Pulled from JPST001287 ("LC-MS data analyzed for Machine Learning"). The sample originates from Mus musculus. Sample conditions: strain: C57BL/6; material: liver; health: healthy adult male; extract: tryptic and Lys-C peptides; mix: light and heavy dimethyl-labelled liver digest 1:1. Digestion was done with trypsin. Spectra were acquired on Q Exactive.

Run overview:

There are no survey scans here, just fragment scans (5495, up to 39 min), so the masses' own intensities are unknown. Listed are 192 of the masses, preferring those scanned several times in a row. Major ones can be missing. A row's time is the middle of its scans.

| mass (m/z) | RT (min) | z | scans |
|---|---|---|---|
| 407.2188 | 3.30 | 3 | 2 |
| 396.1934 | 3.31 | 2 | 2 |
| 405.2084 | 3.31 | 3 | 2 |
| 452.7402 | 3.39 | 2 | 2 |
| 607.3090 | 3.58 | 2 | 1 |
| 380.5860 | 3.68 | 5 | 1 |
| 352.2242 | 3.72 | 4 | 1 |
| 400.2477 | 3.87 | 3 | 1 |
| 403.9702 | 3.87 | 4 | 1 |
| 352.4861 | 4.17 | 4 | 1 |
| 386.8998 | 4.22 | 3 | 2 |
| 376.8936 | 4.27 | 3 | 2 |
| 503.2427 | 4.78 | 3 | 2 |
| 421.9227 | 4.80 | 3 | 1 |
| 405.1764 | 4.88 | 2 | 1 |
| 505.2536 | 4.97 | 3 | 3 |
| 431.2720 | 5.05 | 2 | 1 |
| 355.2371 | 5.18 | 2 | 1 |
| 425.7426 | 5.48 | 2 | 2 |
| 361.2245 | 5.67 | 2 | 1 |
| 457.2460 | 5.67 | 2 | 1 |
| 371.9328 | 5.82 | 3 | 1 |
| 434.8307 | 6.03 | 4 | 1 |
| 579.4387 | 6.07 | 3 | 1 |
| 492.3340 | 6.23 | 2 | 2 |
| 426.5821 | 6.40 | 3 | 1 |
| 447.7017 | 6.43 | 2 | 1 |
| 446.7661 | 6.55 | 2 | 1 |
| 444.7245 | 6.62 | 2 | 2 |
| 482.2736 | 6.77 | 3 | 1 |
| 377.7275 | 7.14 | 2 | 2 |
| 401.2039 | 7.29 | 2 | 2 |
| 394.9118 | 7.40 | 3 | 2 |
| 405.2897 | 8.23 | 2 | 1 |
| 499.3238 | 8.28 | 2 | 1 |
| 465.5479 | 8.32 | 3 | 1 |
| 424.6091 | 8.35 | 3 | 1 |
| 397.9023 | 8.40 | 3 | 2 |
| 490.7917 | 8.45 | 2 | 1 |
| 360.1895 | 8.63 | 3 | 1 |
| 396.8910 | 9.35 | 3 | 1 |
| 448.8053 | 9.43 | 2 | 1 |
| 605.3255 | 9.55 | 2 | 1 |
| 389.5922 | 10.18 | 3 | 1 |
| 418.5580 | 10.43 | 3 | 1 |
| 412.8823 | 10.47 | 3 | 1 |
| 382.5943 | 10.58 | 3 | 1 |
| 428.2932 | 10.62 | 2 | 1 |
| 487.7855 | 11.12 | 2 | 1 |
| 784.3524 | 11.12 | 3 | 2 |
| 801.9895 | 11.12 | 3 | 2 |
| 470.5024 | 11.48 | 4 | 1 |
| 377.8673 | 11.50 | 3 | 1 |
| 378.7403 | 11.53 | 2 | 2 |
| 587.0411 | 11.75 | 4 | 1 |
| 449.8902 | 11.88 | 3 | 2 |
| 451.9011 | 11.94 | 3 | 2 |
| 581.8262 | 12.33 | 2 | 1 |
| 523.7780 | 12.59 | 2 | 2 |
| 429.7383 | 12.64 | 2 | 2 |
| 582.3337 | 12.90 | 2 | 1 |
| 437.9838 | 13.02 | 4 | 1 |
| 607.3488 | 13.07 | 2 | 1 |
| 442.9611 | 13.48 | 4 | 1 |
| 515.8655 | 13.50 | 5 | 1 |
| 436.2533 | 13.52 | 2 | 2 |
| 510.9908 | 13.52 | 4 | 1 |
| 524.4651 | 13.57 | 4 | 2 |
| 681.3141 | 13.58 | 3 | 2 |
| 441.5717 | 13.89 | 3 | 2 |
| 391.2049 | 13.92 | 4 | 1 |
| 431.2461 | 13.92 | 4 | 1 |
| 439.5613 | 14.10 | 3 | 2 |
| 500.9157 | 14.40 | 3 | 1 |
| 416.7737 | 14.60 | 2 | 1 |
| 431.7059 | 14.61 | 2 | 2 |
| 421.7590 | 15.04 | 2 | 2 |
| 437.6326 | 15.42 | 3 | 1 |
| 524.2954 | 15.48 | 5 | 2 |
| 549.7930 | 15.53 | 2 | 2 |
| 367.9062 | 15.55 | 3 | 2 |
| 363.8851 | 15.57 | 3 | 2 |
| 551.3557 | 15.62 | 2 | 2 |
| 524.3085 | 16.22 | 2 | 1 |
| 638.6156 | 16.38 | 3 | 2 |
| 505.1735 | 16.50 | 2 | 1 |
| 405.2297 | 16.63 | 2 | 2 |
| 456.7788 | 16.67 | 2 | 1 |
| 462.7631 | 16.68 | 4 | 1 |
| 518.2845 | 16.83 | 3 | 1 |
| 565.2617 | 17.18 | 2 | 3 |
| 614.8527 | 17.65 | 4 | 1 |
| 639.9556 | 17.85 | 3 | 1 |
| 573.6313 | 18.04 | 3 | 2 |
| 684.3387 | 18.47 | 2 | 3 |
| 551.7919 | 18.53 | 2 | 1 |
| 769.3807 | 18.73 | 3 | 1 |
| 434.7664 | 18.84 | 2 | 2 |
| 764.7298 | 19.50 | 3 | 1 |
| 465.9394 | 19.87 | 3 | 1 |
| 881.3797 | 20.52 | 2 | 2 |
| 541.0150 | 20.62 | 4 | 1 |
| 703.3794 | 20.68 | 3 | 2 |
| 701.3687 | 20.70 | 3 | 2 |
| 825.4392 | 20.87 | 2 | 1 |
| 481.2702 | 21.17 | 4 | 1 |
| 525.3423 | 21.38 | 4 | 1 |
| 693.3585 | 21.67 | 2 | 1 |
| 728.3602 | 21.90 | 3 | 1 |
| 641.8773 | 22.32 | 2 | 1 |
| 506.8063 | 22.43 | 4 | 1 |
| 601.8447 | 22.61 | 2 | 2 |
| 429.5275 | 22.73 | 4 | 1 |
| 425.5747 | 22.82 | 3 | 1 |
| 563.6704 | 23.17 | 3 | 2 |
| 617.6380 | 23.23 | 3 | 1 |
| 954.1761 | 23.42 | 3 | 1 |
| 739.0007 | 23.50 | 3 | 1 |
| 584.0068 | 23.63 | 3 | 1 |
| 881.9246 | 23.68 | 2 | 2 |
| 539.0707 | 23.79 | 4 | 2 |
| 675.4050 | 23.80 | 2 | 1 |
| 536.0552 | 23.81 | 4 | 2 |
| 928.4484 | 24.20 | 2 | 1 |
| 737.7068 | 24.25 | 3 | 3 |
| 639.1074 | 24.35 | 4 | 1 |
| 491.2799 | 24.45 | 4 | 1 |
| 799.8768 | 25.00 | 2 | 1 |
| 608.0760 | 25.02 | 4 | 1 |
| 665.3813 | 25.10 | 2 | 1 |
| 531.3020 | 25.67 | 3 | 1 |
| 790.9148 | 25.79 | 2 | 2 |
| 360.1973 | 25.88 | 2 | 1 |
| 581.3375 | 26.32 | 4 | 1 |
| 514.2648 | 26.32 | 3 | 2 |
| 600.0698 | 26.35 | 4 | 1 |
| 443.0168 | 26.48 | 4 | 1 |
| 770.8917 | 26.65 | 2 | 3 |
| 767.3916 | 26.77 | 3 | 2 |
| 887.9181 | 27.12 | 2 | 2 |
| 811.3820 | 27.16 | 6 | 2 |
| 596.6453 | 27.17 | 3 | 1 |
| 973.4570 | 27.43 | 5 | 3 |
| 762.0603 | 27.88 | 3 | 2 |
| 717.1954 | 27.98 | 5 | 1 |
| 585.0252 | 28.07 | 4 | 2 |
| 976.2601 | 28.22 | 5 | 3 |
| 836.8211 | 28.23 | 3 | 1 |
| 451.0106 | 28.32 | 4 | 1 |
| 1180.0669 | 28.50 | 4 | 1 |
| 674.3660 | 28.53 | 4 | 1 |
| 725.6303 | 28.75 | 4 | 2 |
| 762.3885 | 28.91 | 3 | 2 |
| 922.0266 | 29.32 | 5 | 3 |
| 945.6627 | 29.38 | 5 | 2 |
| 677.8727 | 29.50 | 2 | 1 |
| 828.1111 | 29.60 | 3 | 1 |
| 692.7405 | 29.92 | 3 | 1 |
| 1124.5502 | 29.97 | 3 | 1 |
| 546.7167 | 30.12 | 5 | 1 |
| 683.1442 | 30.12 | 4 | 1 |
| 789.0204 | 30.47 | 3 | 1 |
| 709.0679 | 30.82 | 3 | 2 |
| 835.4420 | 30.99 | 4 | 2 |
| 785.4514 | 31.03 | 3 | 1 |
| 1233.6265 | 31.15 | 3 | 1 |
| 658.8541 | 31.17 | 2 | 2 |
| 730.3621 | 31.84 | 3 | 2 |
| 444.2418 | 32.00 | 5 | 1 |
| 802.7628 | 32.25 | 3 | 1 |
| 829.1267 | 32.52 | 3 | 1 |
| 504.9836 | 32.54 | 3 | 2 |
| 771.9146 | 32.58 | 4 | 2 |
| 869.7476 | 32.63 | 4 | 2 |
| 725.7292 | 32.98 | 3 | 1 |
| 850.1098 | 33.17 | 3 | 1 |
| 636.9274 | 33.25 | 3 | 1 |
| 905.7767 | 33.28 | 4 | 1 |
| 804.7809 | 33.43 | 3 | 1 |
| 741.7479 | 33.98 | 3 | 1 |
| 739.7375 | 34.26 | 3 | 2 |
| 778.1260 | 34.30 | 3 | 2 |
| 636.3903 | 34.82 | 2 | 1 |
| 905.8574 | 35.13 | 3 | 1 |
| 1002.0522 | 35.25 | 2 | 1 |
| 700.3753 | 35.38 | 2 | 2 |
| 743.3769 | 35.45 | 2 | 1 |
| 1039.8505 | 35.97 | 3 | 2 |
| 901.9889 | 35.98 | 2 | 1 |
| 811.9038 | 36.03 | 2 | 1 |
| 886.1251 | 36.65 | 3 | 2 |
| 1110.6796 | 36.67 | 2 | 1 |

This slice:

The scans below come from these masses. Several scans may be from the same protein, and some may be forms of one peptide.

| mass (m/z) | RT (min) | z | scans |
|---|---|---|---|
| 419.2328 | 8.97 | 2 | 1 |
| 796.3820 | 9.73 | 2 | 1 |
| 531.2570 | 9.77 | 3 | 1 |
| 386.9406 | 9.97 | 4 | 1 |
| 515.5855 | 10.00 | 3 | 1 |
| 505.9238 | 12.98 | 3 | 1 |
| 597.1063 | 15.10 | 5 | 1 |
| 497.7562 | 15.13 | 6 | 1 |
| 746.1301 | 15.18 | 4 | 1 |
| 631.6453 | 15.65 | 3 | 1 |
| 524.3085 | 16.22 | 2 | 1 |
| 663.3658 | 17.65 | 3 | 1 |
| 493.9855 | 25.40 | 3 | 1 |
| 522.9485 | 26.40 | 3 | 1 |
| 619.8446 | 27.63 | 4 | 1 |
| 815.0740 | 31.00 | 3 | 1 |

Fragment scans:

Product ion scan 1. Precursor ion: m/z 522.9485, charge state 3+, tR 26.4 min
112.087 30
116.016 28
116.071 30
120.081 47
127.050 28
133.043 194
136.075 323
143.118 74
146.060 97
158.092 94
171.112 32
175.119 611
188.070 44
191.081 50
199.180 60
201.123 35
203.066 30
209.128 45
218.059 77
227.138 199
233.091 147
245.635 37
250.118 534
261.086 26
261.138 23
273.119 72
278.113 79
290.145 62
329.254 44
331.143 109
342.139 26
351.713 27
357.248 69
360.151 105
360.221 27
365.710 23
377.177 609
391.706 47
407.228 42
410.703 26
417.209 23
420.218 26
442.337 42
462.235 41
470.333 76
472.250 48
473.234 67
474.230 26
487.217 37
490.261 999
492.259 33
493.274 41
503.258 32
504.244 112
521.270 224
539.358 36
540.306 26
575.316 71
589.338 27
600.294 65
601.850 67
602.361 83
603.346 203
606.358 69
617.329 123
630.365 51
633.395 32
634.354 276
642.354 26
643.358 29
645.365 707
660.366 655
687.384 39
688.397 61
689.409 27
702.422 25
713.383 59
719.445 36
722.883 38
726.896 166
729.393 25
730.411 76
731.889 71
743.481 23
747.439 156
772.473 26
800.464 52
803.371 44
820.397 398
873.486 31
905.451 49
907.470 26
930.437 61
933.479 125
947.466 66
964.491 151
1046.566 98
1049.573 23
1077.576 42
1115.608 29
Best candidate: NYSK(me2)LLC(cam)GLLSDR
P(correct): 90%
Close rivals: none found
Protein: Macrophage migration inhibitory factor (Mif, P34884)
What each peak is: 175.119 (y1); 290.145 (y2); 377.177 (y3); 490.261 (y4); 245.635 (y4²⁺); 603.346 (y5); 660.366 (y6); 820.397 (y7); 410.703 (y7²⁺); 933.479 (y8); 1046.566 (y9); 601.850 (y10²⁺); 645.365 (y11²⁺); 726.896 (y12²⁺); 278.113 (b2); 521.270 (b4); 261.138 (b4²⁺); 634.354 (b5); 747.439 (b6); 907.470 (b7); 964.491 (b8); 1077.576 (b9); 158.092 (y1-NH3); 273.119 (y2-NH3); 360.151 (y3-NH3); 472.250 (y4-H2O); 473.234 (y4-NH3); 642.354 (y6-H2O); 803.371 (y7-NH3); 261.086 (b2-NH3); 503.258 (b4-H2O); 504.244 (b4-NH3); 617.329 (b5-NH3); 730.411 (b6-NH3); 365.710 (b6-NH3²⁺); 947.466 (b8-NH3); 250.118 (a2); 493.274 (a4); 606.358 (a5); 719.445 (a6); 1049.573 (a9); 143.118 (internal GL-CO); 171.112 (internal GL); 201.123 (internal LS); 203.066 (internal SD); 218.059 (internal C(cam)G); 331.143 (internal LC(cam)G); 357.248 (internal SK(me2)L); 407.228 (internal YSK(me2)); 470.333 (internal SK(me2)LL); 112.087 (immonium R-NH3); 133.043 (immonium C(cam)); 136.075 (immonium Y)

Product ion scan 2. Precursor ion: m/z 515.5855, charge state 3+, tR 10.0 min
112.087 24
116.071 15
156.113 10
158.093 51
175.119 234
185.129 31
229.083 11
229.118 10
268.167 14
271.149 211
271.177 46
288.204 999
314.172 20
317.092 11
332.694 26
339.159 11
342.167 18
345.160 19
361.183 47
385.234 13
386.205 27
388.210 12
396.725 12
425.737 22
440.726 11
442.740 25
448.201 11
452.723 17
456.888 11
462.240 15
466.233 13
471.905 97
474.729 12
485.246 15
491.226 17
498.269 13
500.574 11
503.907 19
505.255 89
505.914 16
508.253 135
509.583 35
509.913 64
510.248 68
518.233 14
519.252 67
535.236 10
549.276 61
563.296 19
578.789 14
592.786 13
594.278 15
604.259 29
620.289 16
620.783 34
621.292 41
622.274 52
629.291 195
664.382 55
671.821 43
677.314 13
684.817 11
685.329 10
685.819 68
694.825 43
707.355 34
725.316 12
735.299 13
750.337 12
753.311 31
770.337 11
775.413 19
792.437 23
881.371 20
Best candidate: MK(me2)C(cam)SSMQK(me2)FGER
P(correct): 90%
Close rivals: none found
Protein: Albumin (Alb, P07724)
What each peak is: 175.119 (y1); 361.183 (y3); 508.253 (y4); 664.382 (y5); 332.694 (y5²⁺); 792.437 (y6); 396.725 (y6²⁺); 462.240 (y7²⁺); 549.276 (y9²⁺); 629.291 (y10²⁺); 707.355 (y11²⁺); 471.905 (y11³⁺); 535.236 (b4); 622.274 (b5); 753.311 (b6); 881.371 (b7); 519.252 (b8²⁺); 592.786 (b9²⁺); 621.292 (b10²⁺); 685.819 (b11²⁺); 158.093 (y1-NH3); 491.226 (y4-NH3); 775.413 (y6-NH3); 388.210 (y6-NH3²⁺); 620.289 (y10-H2O²⁺); 620.783 (y10-NH3²⁺); 271.149 (b2-NH3); 604.259 (b5-H2O); 735.299 (b6-H2O); 510.248 (b8-H2O²⁺); 594.278 (a5); 725.316 (a6); 509.583 (precursor-H2O³⁺); 509.913 (precursor-NH3³⁺); 112.087 (immonium R-NH3)

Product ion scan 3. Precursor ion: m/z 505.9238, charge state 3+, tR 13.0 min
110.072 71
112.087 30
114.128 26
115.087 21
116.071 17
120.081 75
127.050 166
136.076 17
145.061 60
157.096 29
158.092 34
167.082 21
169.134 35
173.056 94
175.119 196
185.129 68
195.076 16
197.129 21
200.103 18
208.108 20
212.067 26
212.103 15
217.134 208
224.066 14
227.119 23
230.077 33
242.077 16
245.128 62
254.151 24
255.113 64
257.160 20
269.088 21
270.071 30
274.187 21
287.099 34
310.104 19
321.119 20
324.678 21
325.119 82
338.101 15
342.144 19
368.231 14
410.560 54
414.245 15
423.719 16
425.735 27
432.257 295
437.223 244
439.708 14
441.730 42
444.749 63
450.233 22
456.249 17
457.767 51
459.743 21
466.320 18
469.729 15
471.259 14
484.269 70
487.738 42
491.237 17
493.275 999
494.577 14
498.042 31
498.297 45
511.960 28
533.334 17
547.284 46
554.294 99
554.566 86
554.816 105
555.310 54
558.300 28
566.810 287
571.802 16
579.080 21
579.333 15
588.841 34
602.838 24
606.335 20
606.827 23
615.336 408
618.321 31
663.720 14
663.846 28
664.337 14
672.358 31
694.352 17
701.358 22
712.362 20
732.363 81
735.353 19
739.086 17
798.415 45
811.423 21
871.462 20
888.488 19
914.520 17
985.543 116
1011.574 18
Best candidate: GDNPFPK(me2)NADGTVR
P(correct): 90%
Close rivals: none found
Protein: Aldo-keto reductase family 1 member A1 (Akr1a1, Q9JII6)
What each peak is: 175.119 (y1); 274.187 (y2); 432.257 (y4); 547.284 (y5); 618.321 (y6); 732.363 (y7); 888.488 (y8); 444.749 (y8²⁺); 985.543 (y9); 493.275 (y9²⁺); 566.810 (y10²⁺); 615.336 (y11²⁺); 410.560 (y11³⁺); 672.358 (y12²⁺); 173.056 (b2); 287.099 (b3); 158.092 (y1-NH3); 257.160 (y2-NH3); 414.245 (y4-H2O); 871.462 (y8-NH3); 484.269 (y9-H2O²⁺); 558.300 (y10-NH3²⁺); 606.335 (y11-H2O²⁺); 606.827 (y11-NH3²⁺); 663.846 (y12-NH3²⁺); 269.088 (b3-H2O); 270.071 (b3-NH3); 145.061 (a2); 212.103 (internal NP); 217.134 (internal PF-CO); 230.077 (internal DN); 245.128 (internal PF); 368.231 (internal PK(me2)N); 554.294 (internal PK(me2)NAD); 112.087 (immonium R-NH3); 120.081 (immonium F)

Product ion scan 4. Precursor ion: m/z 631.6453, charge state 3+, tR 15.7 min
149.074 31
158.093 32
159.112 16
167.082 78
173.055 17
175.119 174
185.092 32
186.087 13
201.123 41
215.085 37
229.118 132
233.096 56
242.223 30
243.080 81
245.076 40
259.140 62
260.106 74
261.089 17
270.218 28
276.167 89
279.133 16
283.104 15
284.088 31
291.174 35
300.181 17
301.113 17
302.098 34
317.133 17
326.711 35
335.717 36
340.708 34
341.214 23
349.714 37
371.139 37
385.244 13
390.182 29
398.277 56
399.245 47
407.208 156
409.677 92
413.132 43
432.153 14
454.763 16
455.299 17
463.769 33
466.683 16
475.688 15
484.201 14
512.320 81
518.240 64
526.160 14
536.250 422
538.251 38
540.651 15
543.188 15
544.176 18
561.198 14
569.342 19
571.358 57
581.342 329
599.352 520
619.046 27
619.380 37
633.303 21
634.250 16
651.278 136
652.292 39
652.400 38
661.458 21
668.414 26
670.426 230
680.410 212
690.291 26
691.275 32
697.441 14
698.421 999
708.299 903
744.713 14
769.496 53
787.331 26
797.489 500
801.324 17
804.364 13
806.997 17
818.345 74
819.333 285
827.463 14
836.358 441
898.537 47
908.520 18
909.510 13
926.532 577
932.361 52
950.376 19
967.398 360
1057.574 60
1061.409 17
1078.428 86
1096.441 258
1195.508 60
Best candidate: K(me2)IQGGSVVEMQGDEMTR
P(correct): 85%
Close rivals: none found
Protein: Isocitrate dehydrogenase [NADP] cytoplasmic (Idh1, O88844)
What each peak is: 175.119 (y1); 276.167 (y2); 407.208 (y3); 536.250 (y4); 651.278 (y5); 708.299 (y6); 836.358 (y7); 967.398 (y8); 484.201 (y8²⁺); 1096.441 (y9); 1195.508 (y10); 270.218 (b2); 398.277 (b3); 455.299 (b4); 512.320 (b5); 599.352 (b6); 300.181 (b6²⁺); 698.421 (b7); 349.714 (b7²⁺); 797.489 (b8); 399.245 (b8²⁺); 926.532 (b9); 463.769 (b9²⁺); 1057.574 (b10); 158.093 (y1-NH3); 259.140 (y2-NH3); 390.182 (y3-NH3); 518.240 (y4-H2O); 634.250 (y5-NH3); 690.291 (y6-H2O); 691.275 (y6-NH3); 818.345 (y7-H2O); 819.333 (y7-NH3); 409.677 (y7-H2O²⁺); 950.376 (y8-NH3); 475.688 (y8-NH3²⁺); 1078.428 (y9-H2O); 581.342 (b6-H2O); 291.174 (b6-H2O²⁺); 680.410 (b7-H2O); 340.708 (b7-H2O²⁺); 908.520 (b9-H2O); 909.510 (b9-NH3); 454.763 (b9-H2O²⁺); 242.223 (a2); 571.358 (a6); 670.426 (a7); 769.496 (a8); 898.537 (a9); 173.055 (internal GD); 186.087 (internal QG); 201.123 (internal VE-CO); 215.085 (internal MT-H2O); 229.118 (internal VE); 233.096 (internal MT); 243.080 (internal EM-H2O); 245.076 (internal DE); 260.106 (internal MQ); 261.089 (internal EM); 284.088 (internal GDE-H2O); 301.113 (internal QGD); 302.098 (internal GDE); 432.153 (internal MQGD)

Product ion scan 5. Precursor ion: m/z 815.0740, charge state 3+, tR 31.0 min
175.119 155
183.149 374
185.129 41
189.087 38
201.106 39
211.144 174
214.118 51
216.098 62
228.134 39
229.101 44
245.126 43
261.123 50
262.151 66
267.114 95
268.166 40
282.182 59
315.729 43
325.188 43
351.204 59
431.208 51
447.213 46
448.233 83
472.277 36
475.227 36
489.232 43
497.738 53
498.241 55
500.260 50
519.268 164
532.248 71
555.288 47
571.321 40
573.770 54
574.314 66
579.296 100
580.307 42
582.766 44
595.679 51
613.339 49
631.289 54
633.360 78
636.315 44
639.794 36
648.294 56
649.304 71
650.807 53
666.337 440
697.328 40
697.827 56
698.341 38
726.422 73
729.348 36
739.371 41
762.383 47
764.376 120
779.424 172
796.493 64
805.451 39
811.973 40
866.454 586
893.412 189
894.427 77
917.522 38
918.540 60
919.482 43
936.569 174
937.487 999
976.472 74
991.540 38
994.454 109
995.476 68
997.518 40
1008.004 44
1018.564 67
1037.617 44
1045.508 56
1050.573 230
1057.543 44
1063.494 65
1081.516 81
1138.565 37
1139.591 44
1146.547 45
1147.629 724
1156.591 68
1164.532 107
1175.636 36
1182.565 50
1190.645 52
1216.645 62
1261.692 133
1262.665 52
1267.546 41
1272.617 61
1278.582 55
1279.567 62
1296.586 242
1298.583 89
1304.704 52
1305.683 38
Best candidate: MYQK(me2)GQETSTNPIASIFAWSR
P(correct): 85%
Close rivals: none found
Protein: Isocitrate dehydrogenase [NADP] cytoplasmic (Idh1, O88844)
What each peak is: 175.119 (y1); 262.151 (y2); 448.233 (y3); 519.268 (y4); 666.337 (y5); 779.424 (y6); 866.454 (y7); 937.487 (y8); 1050.573 (y9); 1147.629 (y10); 574.314 (y10²⁺); 1156.591 (y20²⁺); 579.296 (b4); 636.315 (b5); 764.376 (b6); 893.412 (b7); 447.213 (b7²⁺); 994.454 (b8); 497.738 (b8²⁺); 1081.516 (b9); 1182.565 (b10); 1296.586 (b11); 697.328 (b12²⁺); 245.126 (y2-NH3); 431.208 (y3-NH3); 649.304 (y5-NH3); 762.383 (y6-NH3); 919.482 (y8-H2O); 976.472 (b8-H2O); 489.232 (b8-NH3²⁺); 1063.494 (b9-H2O); 532.248 (b9-H2O²⁺); 1164.532 (b10-H2O); 582.766 (b10-H2O²⁺); 1278.582 (b11-H2O); 1279.567 (b11-NH3); 639.794 (b11-H2O²⁺); 267.114 (a2); 183.149 (internal PI-CO); 185.129 (internal IA); 189.087 (internal TS); 211.144 (internal PI); 216.098 (internal TN); 282.182 (internal PIA); 325.188 (internal NPI); 498.241 (b8²⁺ 13C); 697.827 (b12²⁺ 13C)

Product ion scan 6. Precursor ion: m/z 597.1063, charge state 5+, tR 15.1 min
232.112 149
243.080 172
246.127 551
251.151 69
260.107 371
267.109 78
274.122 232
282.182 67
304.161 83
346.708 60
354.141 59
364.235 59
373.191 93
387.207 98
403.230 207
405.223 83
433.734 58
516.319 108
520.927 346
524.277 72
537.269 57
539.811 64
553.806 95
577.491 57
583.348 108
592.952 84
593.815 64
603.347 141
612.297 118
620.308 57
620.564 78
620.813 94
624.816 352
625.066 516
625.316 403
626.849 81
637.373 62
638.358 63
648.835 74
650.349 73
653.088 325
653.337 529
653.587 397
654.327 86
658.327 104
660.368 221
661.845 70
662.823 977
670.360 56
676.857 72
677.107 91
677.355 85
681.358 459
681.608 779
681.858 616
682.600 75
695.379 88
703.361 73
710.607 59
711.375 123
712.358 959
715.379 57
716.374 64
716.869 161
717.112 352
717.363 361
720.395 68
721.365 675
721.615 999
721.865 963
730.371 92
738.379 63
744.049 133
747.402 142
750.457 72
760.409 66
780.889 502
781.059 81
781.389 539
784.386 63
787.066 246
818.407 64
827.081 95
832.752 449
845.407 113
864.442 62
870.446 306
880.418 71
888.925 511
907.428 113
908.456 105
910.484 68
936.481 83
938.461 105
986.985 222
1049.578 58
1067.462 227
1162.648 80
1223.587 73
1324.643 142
Best candidate: VC(cam)LLHEK(me2)TPVSEHVTK(me2)C(cam)C(cam)SGSLVER
P(correct): 80%
Close rivals: none found
Protein: Albumin (Alb, P07724), if the peptide is right
What each peak is: 304.161 (y2); 403.230 (y3); 516.319 (y4); 603.347 (y5); 660.368 (y6); 747.402 (y7); 907.428 (y8); 1067.462 (y9); 1223.587 (y10); 612.297 (y10²⁺); 1324.643 (y11); 662.823 (y11²⁺); 712.358 (y12²⁺); 780.889 (y13²⁺); 520.927 (y13³⁺); 845.407 (y14²⁺); 888.925 (y15²⁺); 592.952 (y15³⁺); 938.461 (y16²⁺); 986.985 (y17²⁺); 658.327 (y17³⁺); 744.049 (y19³⁺); 787.066 (y20³⁺); 832.752 (y21³⁺); 870.446 (y22³⁺); 260.107 (b2); 373.191 (b3); 553.806 (b9²⁺); 711.375 (b12²⁺); 730.371 (y7-NH3); 880.418 (y15-NH3²⁺); 232.112 (a2); 354.141 (internal SEH); 364.235 (internal LLH); 387.207 (internal C(cam)LL); 781.389 (y13²⁺ 13C)

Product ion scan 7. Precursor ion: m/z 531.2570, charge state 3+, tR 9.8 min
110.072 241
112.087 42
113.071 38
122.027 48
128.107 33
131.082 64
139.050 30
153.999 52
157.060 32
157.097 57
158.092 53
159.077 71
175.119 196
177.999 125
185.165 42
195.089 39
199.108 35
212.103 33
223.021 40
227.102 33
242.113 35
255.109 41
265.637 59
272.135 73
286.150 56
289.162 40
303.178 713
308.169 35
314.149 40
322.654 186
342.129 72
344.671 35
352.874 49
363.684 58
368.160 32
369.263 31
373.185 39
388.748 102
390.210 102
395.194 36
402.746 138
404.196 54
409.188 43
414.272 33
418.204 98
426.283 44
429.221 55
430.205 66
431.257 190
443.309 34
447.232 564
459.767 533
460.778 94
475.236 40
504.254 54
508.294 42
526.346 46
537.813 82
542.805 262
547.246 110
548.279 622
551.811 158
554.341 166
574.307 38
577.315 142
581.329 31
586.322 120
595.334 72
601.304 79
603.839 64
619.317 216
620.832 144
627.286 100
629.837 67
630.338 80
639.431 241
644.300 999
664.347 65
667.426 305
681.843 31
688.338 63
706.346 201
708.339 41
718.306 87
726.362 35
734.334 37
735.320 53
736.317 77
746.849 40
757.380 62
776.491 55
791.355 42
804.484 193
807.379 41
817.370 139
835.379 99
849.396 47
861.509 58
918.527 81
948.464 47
Best candidate: VGTK(me2)C(cam)C(cam)TLPEDQR
P(correct): 85%
Close rivals: none found
Protein: Albumin (Alb, P07724)
What each peak is: 175.119 (y1); 303.178 (y2); 418.204 (y3); 547.246 (y4); 644.300 (y5); 322.654 (y5²⁺); 757.380 (y6); 746.849 (y12²⁺); 157.097 (b2); 414.272 (b4); 574.307 (b5); 734.334 (b6); 835.379 (b7); 948.464 (b8); 158.092 (y1-NH3); 286.150 (y2-NH3); 817.370 (b7-H2O); 409.188 (b7-H2O²⁺); 342.129 (internal PED); 475.236 (internal GTK(me2)C(cam)); 112.087 (immonium R-NH3)

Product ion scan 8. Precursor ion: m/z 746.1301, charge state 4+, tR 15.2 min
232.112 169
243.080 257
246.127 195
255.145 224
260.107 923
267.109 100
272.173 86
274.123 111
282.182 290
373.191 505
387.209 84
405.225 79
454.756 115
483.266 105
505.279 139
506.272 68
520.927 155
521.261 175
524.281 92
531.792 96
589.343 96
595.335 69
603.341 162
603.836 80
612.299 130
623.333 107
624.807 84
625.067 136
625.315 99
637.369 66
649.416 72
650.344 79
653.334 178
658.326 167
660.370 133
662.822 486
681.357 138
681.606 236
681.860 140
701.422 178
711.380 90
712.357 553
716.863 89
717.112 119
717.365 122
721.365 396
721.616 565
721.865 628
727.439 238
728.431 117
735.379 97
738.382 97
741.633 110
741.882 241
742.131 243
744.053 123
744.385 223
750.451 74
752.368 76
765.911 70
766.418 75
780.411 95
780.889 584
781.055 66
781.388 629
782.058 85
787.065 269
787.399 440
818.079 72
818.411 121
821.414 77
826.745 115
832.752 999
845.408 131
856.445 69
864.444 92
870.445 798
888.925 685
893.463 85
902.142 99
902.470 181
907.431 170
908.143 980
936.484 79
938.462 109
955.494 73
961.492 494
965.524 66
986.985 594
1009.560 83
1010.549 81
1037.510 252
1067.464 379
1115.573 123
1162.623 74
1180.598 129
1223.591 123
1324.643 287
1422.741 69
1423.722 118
Best candidate: VC(cam)LLHEK(me2)TPVSEHVTK(me2)C(cam)C(cam)SGSLVER
P(correct): 85%
Close rivals: none found
Protein: Albumin (Alb, P07724)
What each peak is: 603.341 (y5); 660.370 (y6); 907.431 (y8); 1067.464 (y9); 1223.591 (y10); 612.299 (y10²⁺); 1324.643 (y11); 662.822 (y11²⁺); 1423.722 (y12); 712.357 (y12²⁺); 780.889 (y13²⁺); 520.927 (y13³⁺); 845.408 (y14²⁺); 888.925 (y15²⁺); 938.462 (y16²⁺); 986.985 (y17²⁺); 658.326 (y17³⁺); 1037.510 (y18²⁺); 1115.573 (y19²⁺); 744.053 (y19³⁺); 787.065 (y20³⁺); 832.752 (y21³⁺); 870.445 (y22³⁺); 908.143 (y23³⁺); 681.357 (y23⁴⁺); 961.492 (y24³⁺); 721.365 (y24⁴⁺); 260.107 (b2); 373.191 (b3); 623.333 (b5); 454.756 (b7²⁺); 1009.560 (b8); 505.279 (b8²⁺); 711.380 (b12²⁺); 893.463 (b23³⁺); 232.112 (a2); 741.633 (precursor-H2O⁴⁺); 741.882 (precursor-NH3⁴⁺); 246.127 (internal C(cam)L-CO); 267.109 (internal HE); 274.123 (internal C(cam)L); 387.209 (internal C(cam)LL); 524.281 (internal HEK(me2)T); 521.261 (y13³⁺ 13C); 681.606 (y23⁴⁺ 13C); 681.860 (y23⁴⁺ 13C2); 721.616 (y24⁴⁺ 13C); 721.865 (y24⁴⁺ 13C2); 742.131 (precursor-NH3⁴⁺ 13C); 744.385 (y19³⁺ 13C); 781.388 (y13²⁺ 13C); 787.399 (y20³⁺ 13C)

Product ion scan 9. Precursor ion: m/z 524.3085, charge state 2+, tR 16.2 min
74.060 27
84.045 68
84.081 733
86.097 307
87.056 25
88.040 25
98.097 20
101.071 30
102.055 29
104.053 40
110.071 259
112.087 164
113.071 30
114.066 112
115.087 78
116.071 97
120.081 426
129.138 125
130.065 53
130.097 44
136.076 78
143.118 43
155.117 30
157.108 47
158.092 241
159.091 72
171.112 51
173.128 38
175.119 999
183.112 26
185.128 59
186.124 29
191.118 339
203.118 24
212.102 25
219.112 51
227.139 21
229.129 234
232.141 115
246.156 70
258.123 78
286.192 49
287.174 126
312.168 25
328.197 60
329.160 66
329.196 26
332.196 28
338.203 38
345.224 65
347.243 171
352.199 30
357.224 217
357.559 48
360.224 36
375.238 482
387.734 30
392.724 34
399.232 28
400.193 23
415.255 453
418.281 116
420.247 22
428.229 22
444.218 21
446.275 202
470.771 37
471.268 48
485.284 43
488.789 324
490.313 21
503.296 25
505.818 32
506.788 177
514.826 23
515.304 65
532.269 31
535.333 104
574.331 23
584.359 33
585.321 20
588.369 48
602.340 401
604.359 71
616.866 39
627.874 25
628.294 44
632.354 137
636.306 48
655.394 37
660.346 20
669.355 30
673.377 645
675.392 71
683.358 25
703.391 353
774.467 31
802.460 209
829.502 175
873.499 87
Best candidate: AFK(me2)AWAVAR
P(correct): 90%
Close rivals: none found
Protein: Albumin (Alb, P07724)
What each peak is: 175.119 (y1); 246.156 (y2); 345.224 (y3); 602.340 (y5); 673.377 (y6); 829.502 (y7); 415.255 (y7²⁺); 488.789 (y8²⁺); 219.112 (b2); 375.238 (b3); 446.275 (b4); 632.354 (b5); 703.391 (b6); 352.199 (b6²⁺); 802.460 (b7); 873.499 (b8); 157.108 (y1-H2O); 158.092 (y1-NH3); 229.129 (y2-NH3); 328.197 (y3-NH3); 399.232 (y4-NH3); 357.224 (b3-H2O); 392.724 (b7-H2O²⁺); 191.118 (a2); 347.243 (a3); 418.281 (a4); 604.359 (a5); 675.392 (a6); 774.467 (a7); 515.304 (precursor-H2O²⁺); 143.118 (internal AV-CO); 171.112 (internal AV); 258.123 (internal AW); 329.160 (internal AWA); 428.229 (internal AWAV); 485.284 (internal K(me2)AWA); 112.087 (immonium R-NH3); 120.081 (immonium F); 159.091 (immonium W)

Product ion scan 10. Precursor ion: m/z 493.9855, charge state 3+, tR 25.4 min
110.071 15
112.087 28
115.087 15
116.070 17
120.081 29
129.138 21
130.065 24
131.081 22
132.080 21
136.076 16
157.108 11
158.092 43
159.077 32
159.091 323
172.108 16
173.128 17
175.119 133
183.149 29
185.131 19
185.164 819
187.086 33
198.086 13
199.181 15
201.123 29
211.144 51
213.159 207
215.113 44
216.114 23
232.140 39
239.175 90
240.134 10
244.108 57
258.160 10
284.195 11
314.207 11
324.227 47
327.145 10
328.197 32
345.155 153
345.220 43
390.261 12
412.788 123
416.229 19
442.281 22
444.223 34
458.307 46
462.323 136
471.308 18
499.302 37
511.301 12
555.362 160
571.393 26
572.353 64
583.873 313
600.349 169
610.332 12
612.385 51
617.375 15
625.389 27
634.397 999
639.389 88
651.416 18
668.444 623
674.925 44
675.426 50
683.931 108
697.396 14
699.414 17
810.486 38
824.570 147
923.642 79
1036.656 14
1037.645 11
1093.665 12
Best candidate: LVTGWVK(me2)PIIIGR
P(correct): 90%
Close rivals: none found
Protein: Isocitrate dehydrogenase [NADP] cytoplasmic (Idh1, O88844)
What each peak is: 175.119 (y1); 232.140 (y2); 345.220 (y3); 458.307 (y4); 571.393 (y5); 668.444 (y6); 824.570 (y7); 412.788 (y7²⁺); 923.642 (y8); 462.323 (y8²⁺); 555.362 (y9²⁺); 583.873 (y10²⁺); 634.397 (y11²⁺); 683.931 (y12²⁺); 213.159 (b2); 314.207 (b3); 157.108 (y1-H2O); 158.092 (y1-NH3); 215.113 (y2-NH3); 328.197 (y3-NH3); 651.416 (y6-NH3); 625.389 (y11-H2O²⁺); 674.925 (y12-H2O²⁺); 185.164 (a2); 131.081 (internal TG-CO); 159.077 (internal TG); 173.128 (internal VT-CO); 183.149 (internal PI-CO); 201.123 (internal VT); 211.144 (internal PI); 216.114 (internal GW-CO); 244.108 (internal GW); 284.195 (internal IIG); 324.227 (internal PII); 327.145 (internal TGW-H2O); 345.155 (internal TGW); 442.281 (internal WVK(me2)); 444.223 (internal VTGW); 499.302 (internal GWVK(me2)); 112.087 (immonium R-NH3); 159.091 (immonium W); 675.426 (y12-H2O²⁺ 13C)

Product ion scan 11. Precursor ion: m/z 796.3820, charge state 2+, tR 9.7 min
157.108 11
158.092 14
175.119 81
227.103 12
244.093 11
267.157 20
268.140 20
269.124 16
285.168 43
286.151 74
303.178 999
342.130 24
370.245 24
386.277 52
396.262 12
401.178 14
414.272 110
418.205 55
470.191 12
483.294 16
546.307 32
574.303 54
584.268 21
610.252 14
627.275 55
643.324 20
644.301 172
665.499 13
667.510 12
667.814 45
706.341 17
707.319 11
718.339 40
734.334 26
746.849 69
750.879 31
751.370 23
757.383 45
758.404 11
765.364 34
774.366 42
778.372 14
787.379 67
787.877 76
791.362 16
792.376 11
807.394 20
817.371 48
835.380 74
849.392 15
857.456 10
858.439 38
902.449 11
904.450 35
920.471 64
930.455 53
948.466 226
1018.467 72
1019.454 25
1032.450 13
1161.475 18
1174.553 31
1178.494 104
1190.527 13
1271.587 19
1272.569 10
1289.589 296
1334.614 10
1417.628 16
The same neutral mass as scan 7, at another charge and at about the same time. Recurring here: that scan's b7, b8, y1, y2, y3, y5, y6 and y12²⁺.
Best candidate: VGTK(me2)C(cam)C(cam)TLPEDQR
P(correct): 90%
Close rivals: none found
Protein: Albumin (Alb, P07724)
What each peak is: 175.119 (y1); 303.178 (y2); 418.205 (y3); 644.301 (y5); 757.383 (y6); 858.439 (y7); 1018.467 (y8); 1178.494 (y9); 1334.614 (y10); 667.814 (y10²⁺); 718.339 (y11²⁺); 746.849 (y12²⁺); 414.272 (b4); 574.303 (b5); 734.334 (b6); 835.380 (b7); 948.466 (b8); 1174.553 (b10); 1289.589 (b11); 157.108 (y1-H2O); 158.092 (y1-NH3); 285.168 (y2-H2O); 286.151 (y2-NH3); 401.178 (y3-NH3); 627.275 (y5-NH3); 1161.475 (y9-NH3); 396.262 (b4-H2O); 817.371 (b7-H2O); 930.455 (b8-H2O); 1271.587 (b11-H2O); 1272.569 (b11-NH3); 386.277 (a4); 546.307 (a5); 706.341 (a6); 920.471 (a8); 787.379 (precursor-H2O²⁺); 787.877 (precursor-NH3²⁺); 227.103 (internal PE); 244.093 (internal DQ); 342.130 (internal PED); 470.191 (internal PEDQ)

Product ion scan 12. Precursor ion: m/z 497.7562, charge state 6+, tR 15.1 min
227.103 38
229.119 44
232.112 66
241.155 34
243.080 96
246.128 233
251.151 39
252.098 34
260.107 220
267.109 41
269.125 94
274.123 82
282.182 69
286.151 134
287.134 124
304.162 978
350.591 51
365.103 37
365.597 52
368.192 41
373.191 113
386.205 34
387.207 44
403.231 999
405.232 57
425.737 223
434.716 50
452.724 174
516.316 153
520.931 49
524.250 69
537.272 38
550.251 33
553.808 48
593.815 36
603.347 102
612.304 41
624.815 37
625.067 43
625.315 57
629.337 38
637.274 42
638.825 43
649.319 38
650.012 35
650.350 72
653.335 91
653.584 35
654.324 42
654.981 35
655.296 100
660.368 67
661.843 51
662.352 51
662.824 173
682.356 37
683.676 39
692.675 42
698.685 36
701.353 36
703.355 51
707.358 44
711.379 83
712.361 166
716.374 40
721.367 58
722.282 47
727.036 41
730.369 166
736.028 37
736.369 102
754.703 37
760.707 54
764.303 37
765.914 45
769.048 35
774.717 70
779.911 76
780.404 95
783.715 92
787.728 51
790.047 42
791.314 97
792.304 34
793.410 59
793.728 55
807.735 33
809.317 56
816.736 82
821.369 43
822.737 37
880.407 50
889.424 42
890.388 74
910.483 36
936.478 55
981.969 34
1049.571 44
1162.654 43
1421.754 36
Same neutral mass as scan 8, at another charge and at about the same time. The peaks in common include scan 8's b3, b12²⁺, y5, y6, y10²⁺, y11²⁺, y12²⁺ and y13³⁺.
Best candidate: VC(cam)LLHEK(me2)TPVSEHVTK(me2)C(cam)C(cam)SGSLVER
P(correct): 70%
Close rivals: none found
Protein: Albumin (Alb, P07724), if the peptide is right
What each peak is: 304.162 (y2); 403.231 (y3); 516.316 (y4); 603.347 (y5); 660.368 (y6); 612.304 (y10²⁺); 662.824 (y11²⁺); 712.361 (y12²⁺); 520.931 (y13³⁺); 260.107 (b2); 373.191 (b3); 553.808 (b9²⁺); 1421.754 (b12); 711.379 (b12²⁺); 779.911 (b13²⁺); 774.717 (b19³⁺); 793.728 (b20³⁺); 822.737 (b21³⁺); 936.478 (b24³⁺); 286.151 (y2-H2O); 287.134 (y2-NH3); 386.205 (y3-NH3); 730.369 (y7-NH3); 889.424 (y8-H2O); 703.355 (y12-H2O²⁺); 880.407 (y15-NH3²⁺); 232.112 (a2); 229.119 (internal VE); 246.128 (internal C(cam)L-CO); 251.151 (internal LH); 267.109 (internal HE); 274.123 (internal C(cam)L); 387.207 (internal C(cam)LL)

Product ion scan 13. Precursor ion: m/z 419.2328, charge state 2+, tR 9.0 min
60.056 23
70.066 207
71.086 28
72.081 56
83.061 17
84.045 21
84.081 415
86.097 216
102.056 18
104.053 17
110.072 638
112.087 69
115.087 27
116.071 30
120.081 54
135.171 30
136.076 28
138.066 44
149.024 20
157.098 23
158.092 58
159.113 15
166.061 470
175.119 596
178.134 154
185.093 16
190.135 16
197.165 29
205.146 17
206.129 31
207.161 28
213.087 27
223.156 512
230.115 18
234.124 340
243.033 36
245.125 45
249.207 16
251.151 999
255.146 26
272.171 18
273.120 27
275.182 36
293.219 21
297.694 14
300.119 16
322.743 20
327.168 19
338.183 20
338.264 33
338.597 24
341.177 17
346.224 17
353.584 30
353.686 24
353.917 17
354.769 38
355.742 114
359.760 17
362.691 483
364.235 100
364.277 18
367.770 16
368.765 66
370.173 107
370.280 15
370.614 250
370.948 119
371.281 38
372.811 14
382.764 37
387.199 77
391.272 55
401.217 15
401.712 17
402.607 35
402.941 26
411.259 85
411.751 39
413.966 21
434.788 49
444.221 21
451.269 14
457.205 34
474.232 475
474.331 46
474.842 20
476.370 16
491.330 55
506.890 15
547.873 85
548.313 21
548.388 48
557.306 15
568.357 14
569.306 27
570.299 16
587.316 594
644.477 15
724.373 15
Best candidate: LHISPDR
P(correct): 99%
Close rivals: none found
Protein: Macrophage migration inhibitory factor (Mif, P34884)
What each peak is: 175.119 (y1); 387.199 (y3); 474.232 (y4); 587.316 (y5); 724.373 (y6); 362.691 (y6²⁺); 251.151 (b2); 364.235 (b3); 451.269 (b4); 158.092 (y1-NH3); 273.120 (y2-NH3); 370.173 (y3-NH3); 457.205 (y4-NH3); 569.306 (y5-H2O); 353.686 (y6-H2O²⁺); 346.224 (b3-H2O); 223.156 (a2); 157.098 (internal SP-CO); 185.093 (internal SP); 213.087 (internal PD); 300.119 (internal SPD); 338.183 (internal HIS); 70.066 (immonium P); 86.097 (immonium L/I); 110.072 (immonium H); 112.087 (immonium R-NH3)

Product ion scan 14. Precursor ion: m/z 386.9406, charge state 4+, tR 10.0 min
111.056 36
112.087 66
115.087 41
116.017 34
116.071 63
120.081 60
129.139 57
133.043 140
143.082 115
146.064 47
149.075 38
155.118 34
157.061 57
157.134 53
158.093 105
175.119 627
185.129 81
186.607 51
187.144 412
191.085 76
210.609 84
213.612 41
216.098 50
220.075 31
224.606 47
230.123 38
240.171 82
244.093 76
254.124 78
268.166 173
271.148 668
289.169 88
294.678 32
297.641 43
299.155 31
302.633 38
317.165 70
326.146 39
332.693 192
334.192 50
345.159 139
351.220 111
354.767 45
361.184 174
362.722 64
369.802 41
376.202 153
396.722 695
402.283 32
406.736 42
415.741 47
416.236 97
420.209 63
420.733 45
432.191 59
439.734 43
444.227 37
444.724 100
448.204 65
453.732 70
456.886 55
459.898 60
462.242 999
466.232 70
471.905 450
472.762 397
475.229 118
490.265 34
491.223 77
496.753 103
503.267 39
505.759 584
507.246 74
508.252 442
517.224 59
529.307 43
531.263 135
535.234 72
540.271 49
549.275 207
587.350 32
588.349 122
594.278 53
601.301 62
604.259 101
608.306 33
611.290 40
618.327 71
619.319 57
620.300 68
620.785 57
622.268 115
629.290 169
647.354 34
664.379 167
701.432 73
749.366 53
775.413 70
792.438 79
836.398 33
Same neutral mass as scan 2, at another charge and at about the same time. Shared peaks include that scan's y5, y5²⁺, y6, y6²⁺, y7²⁺, y9²⁺, y10²⁺ and y11³⁺.
Best candidate: MK(me2)C(cam)SSMQK(me2)FGER
P(correct): 85%
Close rivals: none found
Protein: Albumin (Alb, P07724)
What each peak is: 175.119 (y1); 361.184 (y3); 508.252 (y4); 664.379 (y5); 332.693 (y5²⁺); 792.438 (y6); 396.722 (y6²⁺); 462.242 (y7²⁺); 505.759 (y8²⁺); 549.275 (y9²⁺); 629.290 (y10²⁺); 471.905 (y11³⁺); 448.204 (b3); 224.606 (b3²⁺); 535.234 (b4); 622.268 (b5); 158.093 (y1-NH3); 491.223 (y4-NH3); 647.354 (y5-NH3); 775.413 (y6-NH3); 453.732 (y7-NH3²⁺); 496.753 (y8-H2O²⁺); 540.271 (y9-H2O²⁺); 271.148 (b2-NH3); 517.224 (b4-H2O); 604.259 (b5-H2O); 302.633 (b5-H2O²⁺); 420.209 (a3); 507.246 (a4); 594.278 (a5); 289.169 (internal K(me2)C(cam)-CO); 317.165 (internal K(me2)C(cam)); 416.236 (internal MQK(me2)); 490.265 (internal K(me2)FGE); 503.267 (internal SMQK(me2)); 112.087 (immonium R-NH3); 120.081 (immonium F); 133.043 (immonium C(cam))

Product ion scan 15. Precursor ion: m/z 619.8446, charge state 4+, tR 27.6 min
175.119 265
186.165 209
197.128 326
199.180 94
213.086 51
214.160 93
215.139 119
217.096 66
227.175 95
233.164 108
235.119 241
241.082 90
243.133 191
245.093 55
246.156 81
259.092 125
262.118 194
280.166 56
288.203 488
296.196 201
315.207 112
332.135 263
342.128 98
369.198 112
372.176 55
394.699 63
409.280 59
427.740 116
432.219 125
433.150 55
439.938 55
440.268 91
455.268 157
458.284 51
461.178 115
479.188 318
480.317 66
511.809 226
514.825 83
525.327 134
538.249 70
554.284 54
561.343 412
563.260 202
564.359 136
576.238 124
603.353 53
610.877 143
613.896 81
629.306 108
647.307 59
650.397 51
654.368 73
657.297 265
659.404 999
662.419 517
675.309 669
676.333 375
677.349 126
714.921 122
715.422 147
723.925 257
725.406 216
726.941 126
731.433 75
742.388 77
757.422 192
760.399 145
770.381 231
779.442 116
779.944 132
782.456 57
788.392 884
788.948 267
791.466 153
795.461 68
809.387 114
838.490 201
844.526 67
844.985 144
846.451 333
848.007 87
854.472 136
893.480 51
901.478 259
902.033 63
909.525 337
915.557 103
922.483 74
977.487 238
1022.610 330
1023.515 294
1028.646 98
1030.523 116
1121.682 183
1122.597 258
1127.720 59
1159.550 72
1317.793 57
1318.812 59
Best candidate: HPDEPVLLEEPVVLALAEK(me2)HGR
P(correct): 90%
Close rivals: none found
Protein: Aldo-keto reductase family 1 member A1 (Akr1a1, Q9JII6)
What each peak is: 175.119 (y1); 369.198 (y3); 525.327 (y4); 654.368 (y5); 725.406 (y6); 838.490 (y7); 280.166 (y7³⁺); 909.525 (y8); 455.268 (y8²⁺); 1022.610 (y9); 511.809 (y9²⁺); 1121.682 (y10); 561.343 (y10²⁺); 610.877 (y11²⁺); 1317.793 (y12); 659.404 (y12²⁺); 439.938 (y12³⁺); 723.925 (y13²⁺); 844.985 (y15²⁺); 235.119 (b2); 479.188 (b4); 576.238 (b5); 675.309 (b6); 788.392 (b7); 394.699 (b7²⁺); 901.478 (b8); 1030.523 (b9); 1159.550 (b10); 650.397 (y12-H2O²⁺); 714.921 (y13-H2O²⁺); 779.442 (y14-H2O²⁺); 332.135 (b3-H2O); 461.178 (b4-H2O); 657.297 (b6-H2O); 770.381 (b7-H2O); 760.399 (a7); 197.128 (internal PV); 199.180 (internal LL-CO); 213.086 (internal PD); 215.139 (internal LE-CO); 227.175 (internal LL); 241.082 (internal EE-H2O); 243.133 (internal LE); 259.092 (internal EE); 296.196 (internal PVV); 342.128 (internal PDE); 372.176 (internal LEE); 409.280 (internal PVVL); 480.317 (internal PVVLA); 538.249 (internal PDEPV); 715.422 (y13-H2O²⁺ 13C); 779.944 (y14-H2O²⁺ 13C)

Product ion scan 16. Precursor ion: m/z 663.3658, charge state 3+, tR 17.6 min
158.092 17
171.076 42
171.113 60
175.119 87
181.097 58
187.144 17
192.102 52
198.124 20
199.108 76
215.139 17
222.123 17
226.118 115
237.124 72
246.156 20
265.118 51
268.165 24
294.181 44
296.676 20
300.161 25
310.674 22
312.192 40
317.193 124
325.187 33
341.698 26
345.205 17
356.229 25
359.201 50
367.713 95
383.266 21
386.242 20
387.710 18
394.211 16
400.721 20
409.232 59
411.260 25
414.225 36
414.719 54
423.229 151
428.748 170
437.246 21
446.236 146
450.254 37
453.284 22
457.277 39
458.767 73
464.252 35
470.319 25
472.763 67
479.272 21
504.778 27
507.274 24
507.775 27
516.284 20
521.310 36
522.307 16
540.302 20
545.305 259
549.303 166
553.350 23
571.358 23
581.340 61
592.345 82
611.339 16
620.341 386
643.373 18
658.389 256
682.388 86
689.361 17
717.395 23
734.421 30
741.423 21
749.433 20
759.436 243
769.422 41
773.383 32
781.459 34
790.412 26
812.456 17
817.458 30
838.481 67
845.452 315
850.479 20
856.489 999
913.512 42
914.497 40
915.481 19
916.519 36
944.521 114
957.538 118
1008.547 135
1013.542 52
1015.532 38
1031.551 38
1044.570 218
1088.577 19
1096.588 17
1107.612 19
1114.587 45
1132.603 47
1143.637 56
Best candidate: YTQK(me2)APQVSTPTLVEAAR
P(correct): 85%
Close rivals: none found
Protein: Albumin (Alb, P07724)
What each peak is: 175.119 (y1); 246.156 (y2); 317.193 (y3); 446.236 (y4); 545.305 (y5); 658.389 (y6); 759.436 (y7); 856.489 (y8); 428.748 (y8²⁺); 957.538 (y9); 479.272 (y9²⁺); 1044.570 (y10); 1143.637 (y11); 265.118 (b2); 549.303 (b4); 620.341 (b5); 310.674 (b5²⁺); 717.395 (b6); 359.201 (b6²⁺); 845.452 (b7); 423.229 (b7²⁺); 944.521 (b8); 472.763 (b8²⁺); 1031.551 (b9); 516.284 (b9²⁺); 1132.603 (b10); 158.092 (y1-NH3); 741.423 (y7-H2O); 838.481 (y8-H2O); 414.225 (b7-H2O²⁺); 414.719 (b7-NH3²⁺); 464.252 (b8-NH3²⁺); 1013.542 (b9-H2O); 507.274 (b9-H2O²⁺); 1114.587 (b10-H2O); 237.124 (a2); 521.310 (a4); 592.345 (a5); 817.458 (a7); 916.519 (a8); 171.113 (internal TP-CO); 181.097 (internal TP-H2O); 187.144 (internal TL-CO); 198.124 (internal PQ-CO); 199.108 (internal TP); 215.139 (internal TL); 226.118 (internal PQ); 294.181 (internal PTL-H2O); 312.192 (internal PTL); 325.187 (internal PQV); 356.229 (internal QK(me2)A); 386.242 (internal TQK(me2)); 411.260 (internal PTLV); 453.284 (internal QK(me2)AP); 457.277 (internal TQK(me2)A); 540.302 (internal PTLVE); 611.339 (internal PTLVEA); 507.775 (b9-H2O²⁺ 13C)

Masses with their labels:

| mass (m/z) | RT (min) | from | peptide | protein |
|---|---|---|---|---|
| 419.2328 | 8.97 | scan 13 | LHISPDR | Mif |
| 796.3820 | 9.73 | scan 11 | VGTK(me2)C(cam)C(cam)TLPEDQR | Alb |
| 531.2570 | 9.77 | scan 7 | VGTK(me2)C(cam)C(cam)TLPEDQR | Alb |
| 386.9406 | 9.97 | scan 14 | MK(me2)C(cam)SSMQK(me2)FGER | Alb |
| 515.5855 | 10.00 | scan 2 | MK(me2)C(cam)SSMQK(me2)FGER | Alb |
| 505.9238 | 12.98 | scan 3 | GDNPFPK(me2)NADGTVR | Akr1a1 |
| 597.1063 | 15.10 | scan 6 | VC(cam)LLHEK(me2)TPVSEHVTK(me2)C(cam)C(cam)SGSLVER (uncertain) | Alb, if the peptide is right |
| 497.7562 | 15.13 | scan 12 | VC(cam)LLHEK(me2)TPVSEHVTK(me2)C(cam)C(cam)SGSLVER (uncertain) | Alb, if the peptide is right |
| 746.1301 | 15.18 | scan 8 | VC(cam)LLHEK(me2)TPVSEHVTK(me2)C(cam)C(cam)SGSLVER | Alb |
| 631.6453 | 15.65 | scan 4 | K(me2)IQGGSVVEMQGDEMTR | Idh1 |
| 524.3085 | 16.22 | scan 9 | AFK(me2)AWAVAR | Alb |
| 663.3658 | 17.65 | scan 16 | YTQK(me2)APQVSTPTLVEAAR | Alb |
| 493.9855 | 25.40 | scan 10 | LVTGWVK(me2)PIIIGR | Idh1 |
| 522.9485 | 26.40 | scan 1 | NYSK(me2)LLC(cam)GLLSDR | Mif |
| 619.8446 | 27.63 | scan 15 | HPDEPVLLEEPVVLALAEK(me2)HGR | Akr1a1 |
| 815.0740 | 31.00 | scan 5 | MYQK(me2)GQETSTNPIASIFAWSR | Idh1 |

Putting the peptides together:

- Scans 1 and 13: 2 peptides of Macrophage migration inhibitory factor (Mif, P34884). These scans cover residues 75-94 of its 115 residues.
- Scans 2, 7, 8, 9, 11, 14 and 16: 5 peptides of Albumin (Alb, P07724). These scans cover residues 222-242, 435-452, 457-469 and 484-508 of its 608 residues. Scans 6 and 12 may belong here too.
- Scans 3 and 15: 2 peptides of Aldo-keto reductase family 1 member A1 (Akr1a1, Q9JII6). These scans cover residues 121-134 and 222-243 of its 325 residues.
- Scans 4, 5 and 10: 3 peptides of Isocitrate dehydrogenase [NADP] cytoplasmic (Idh1, O88844). These scans cover residues 4-20, 120-132 and 318-338 of its 414 residues.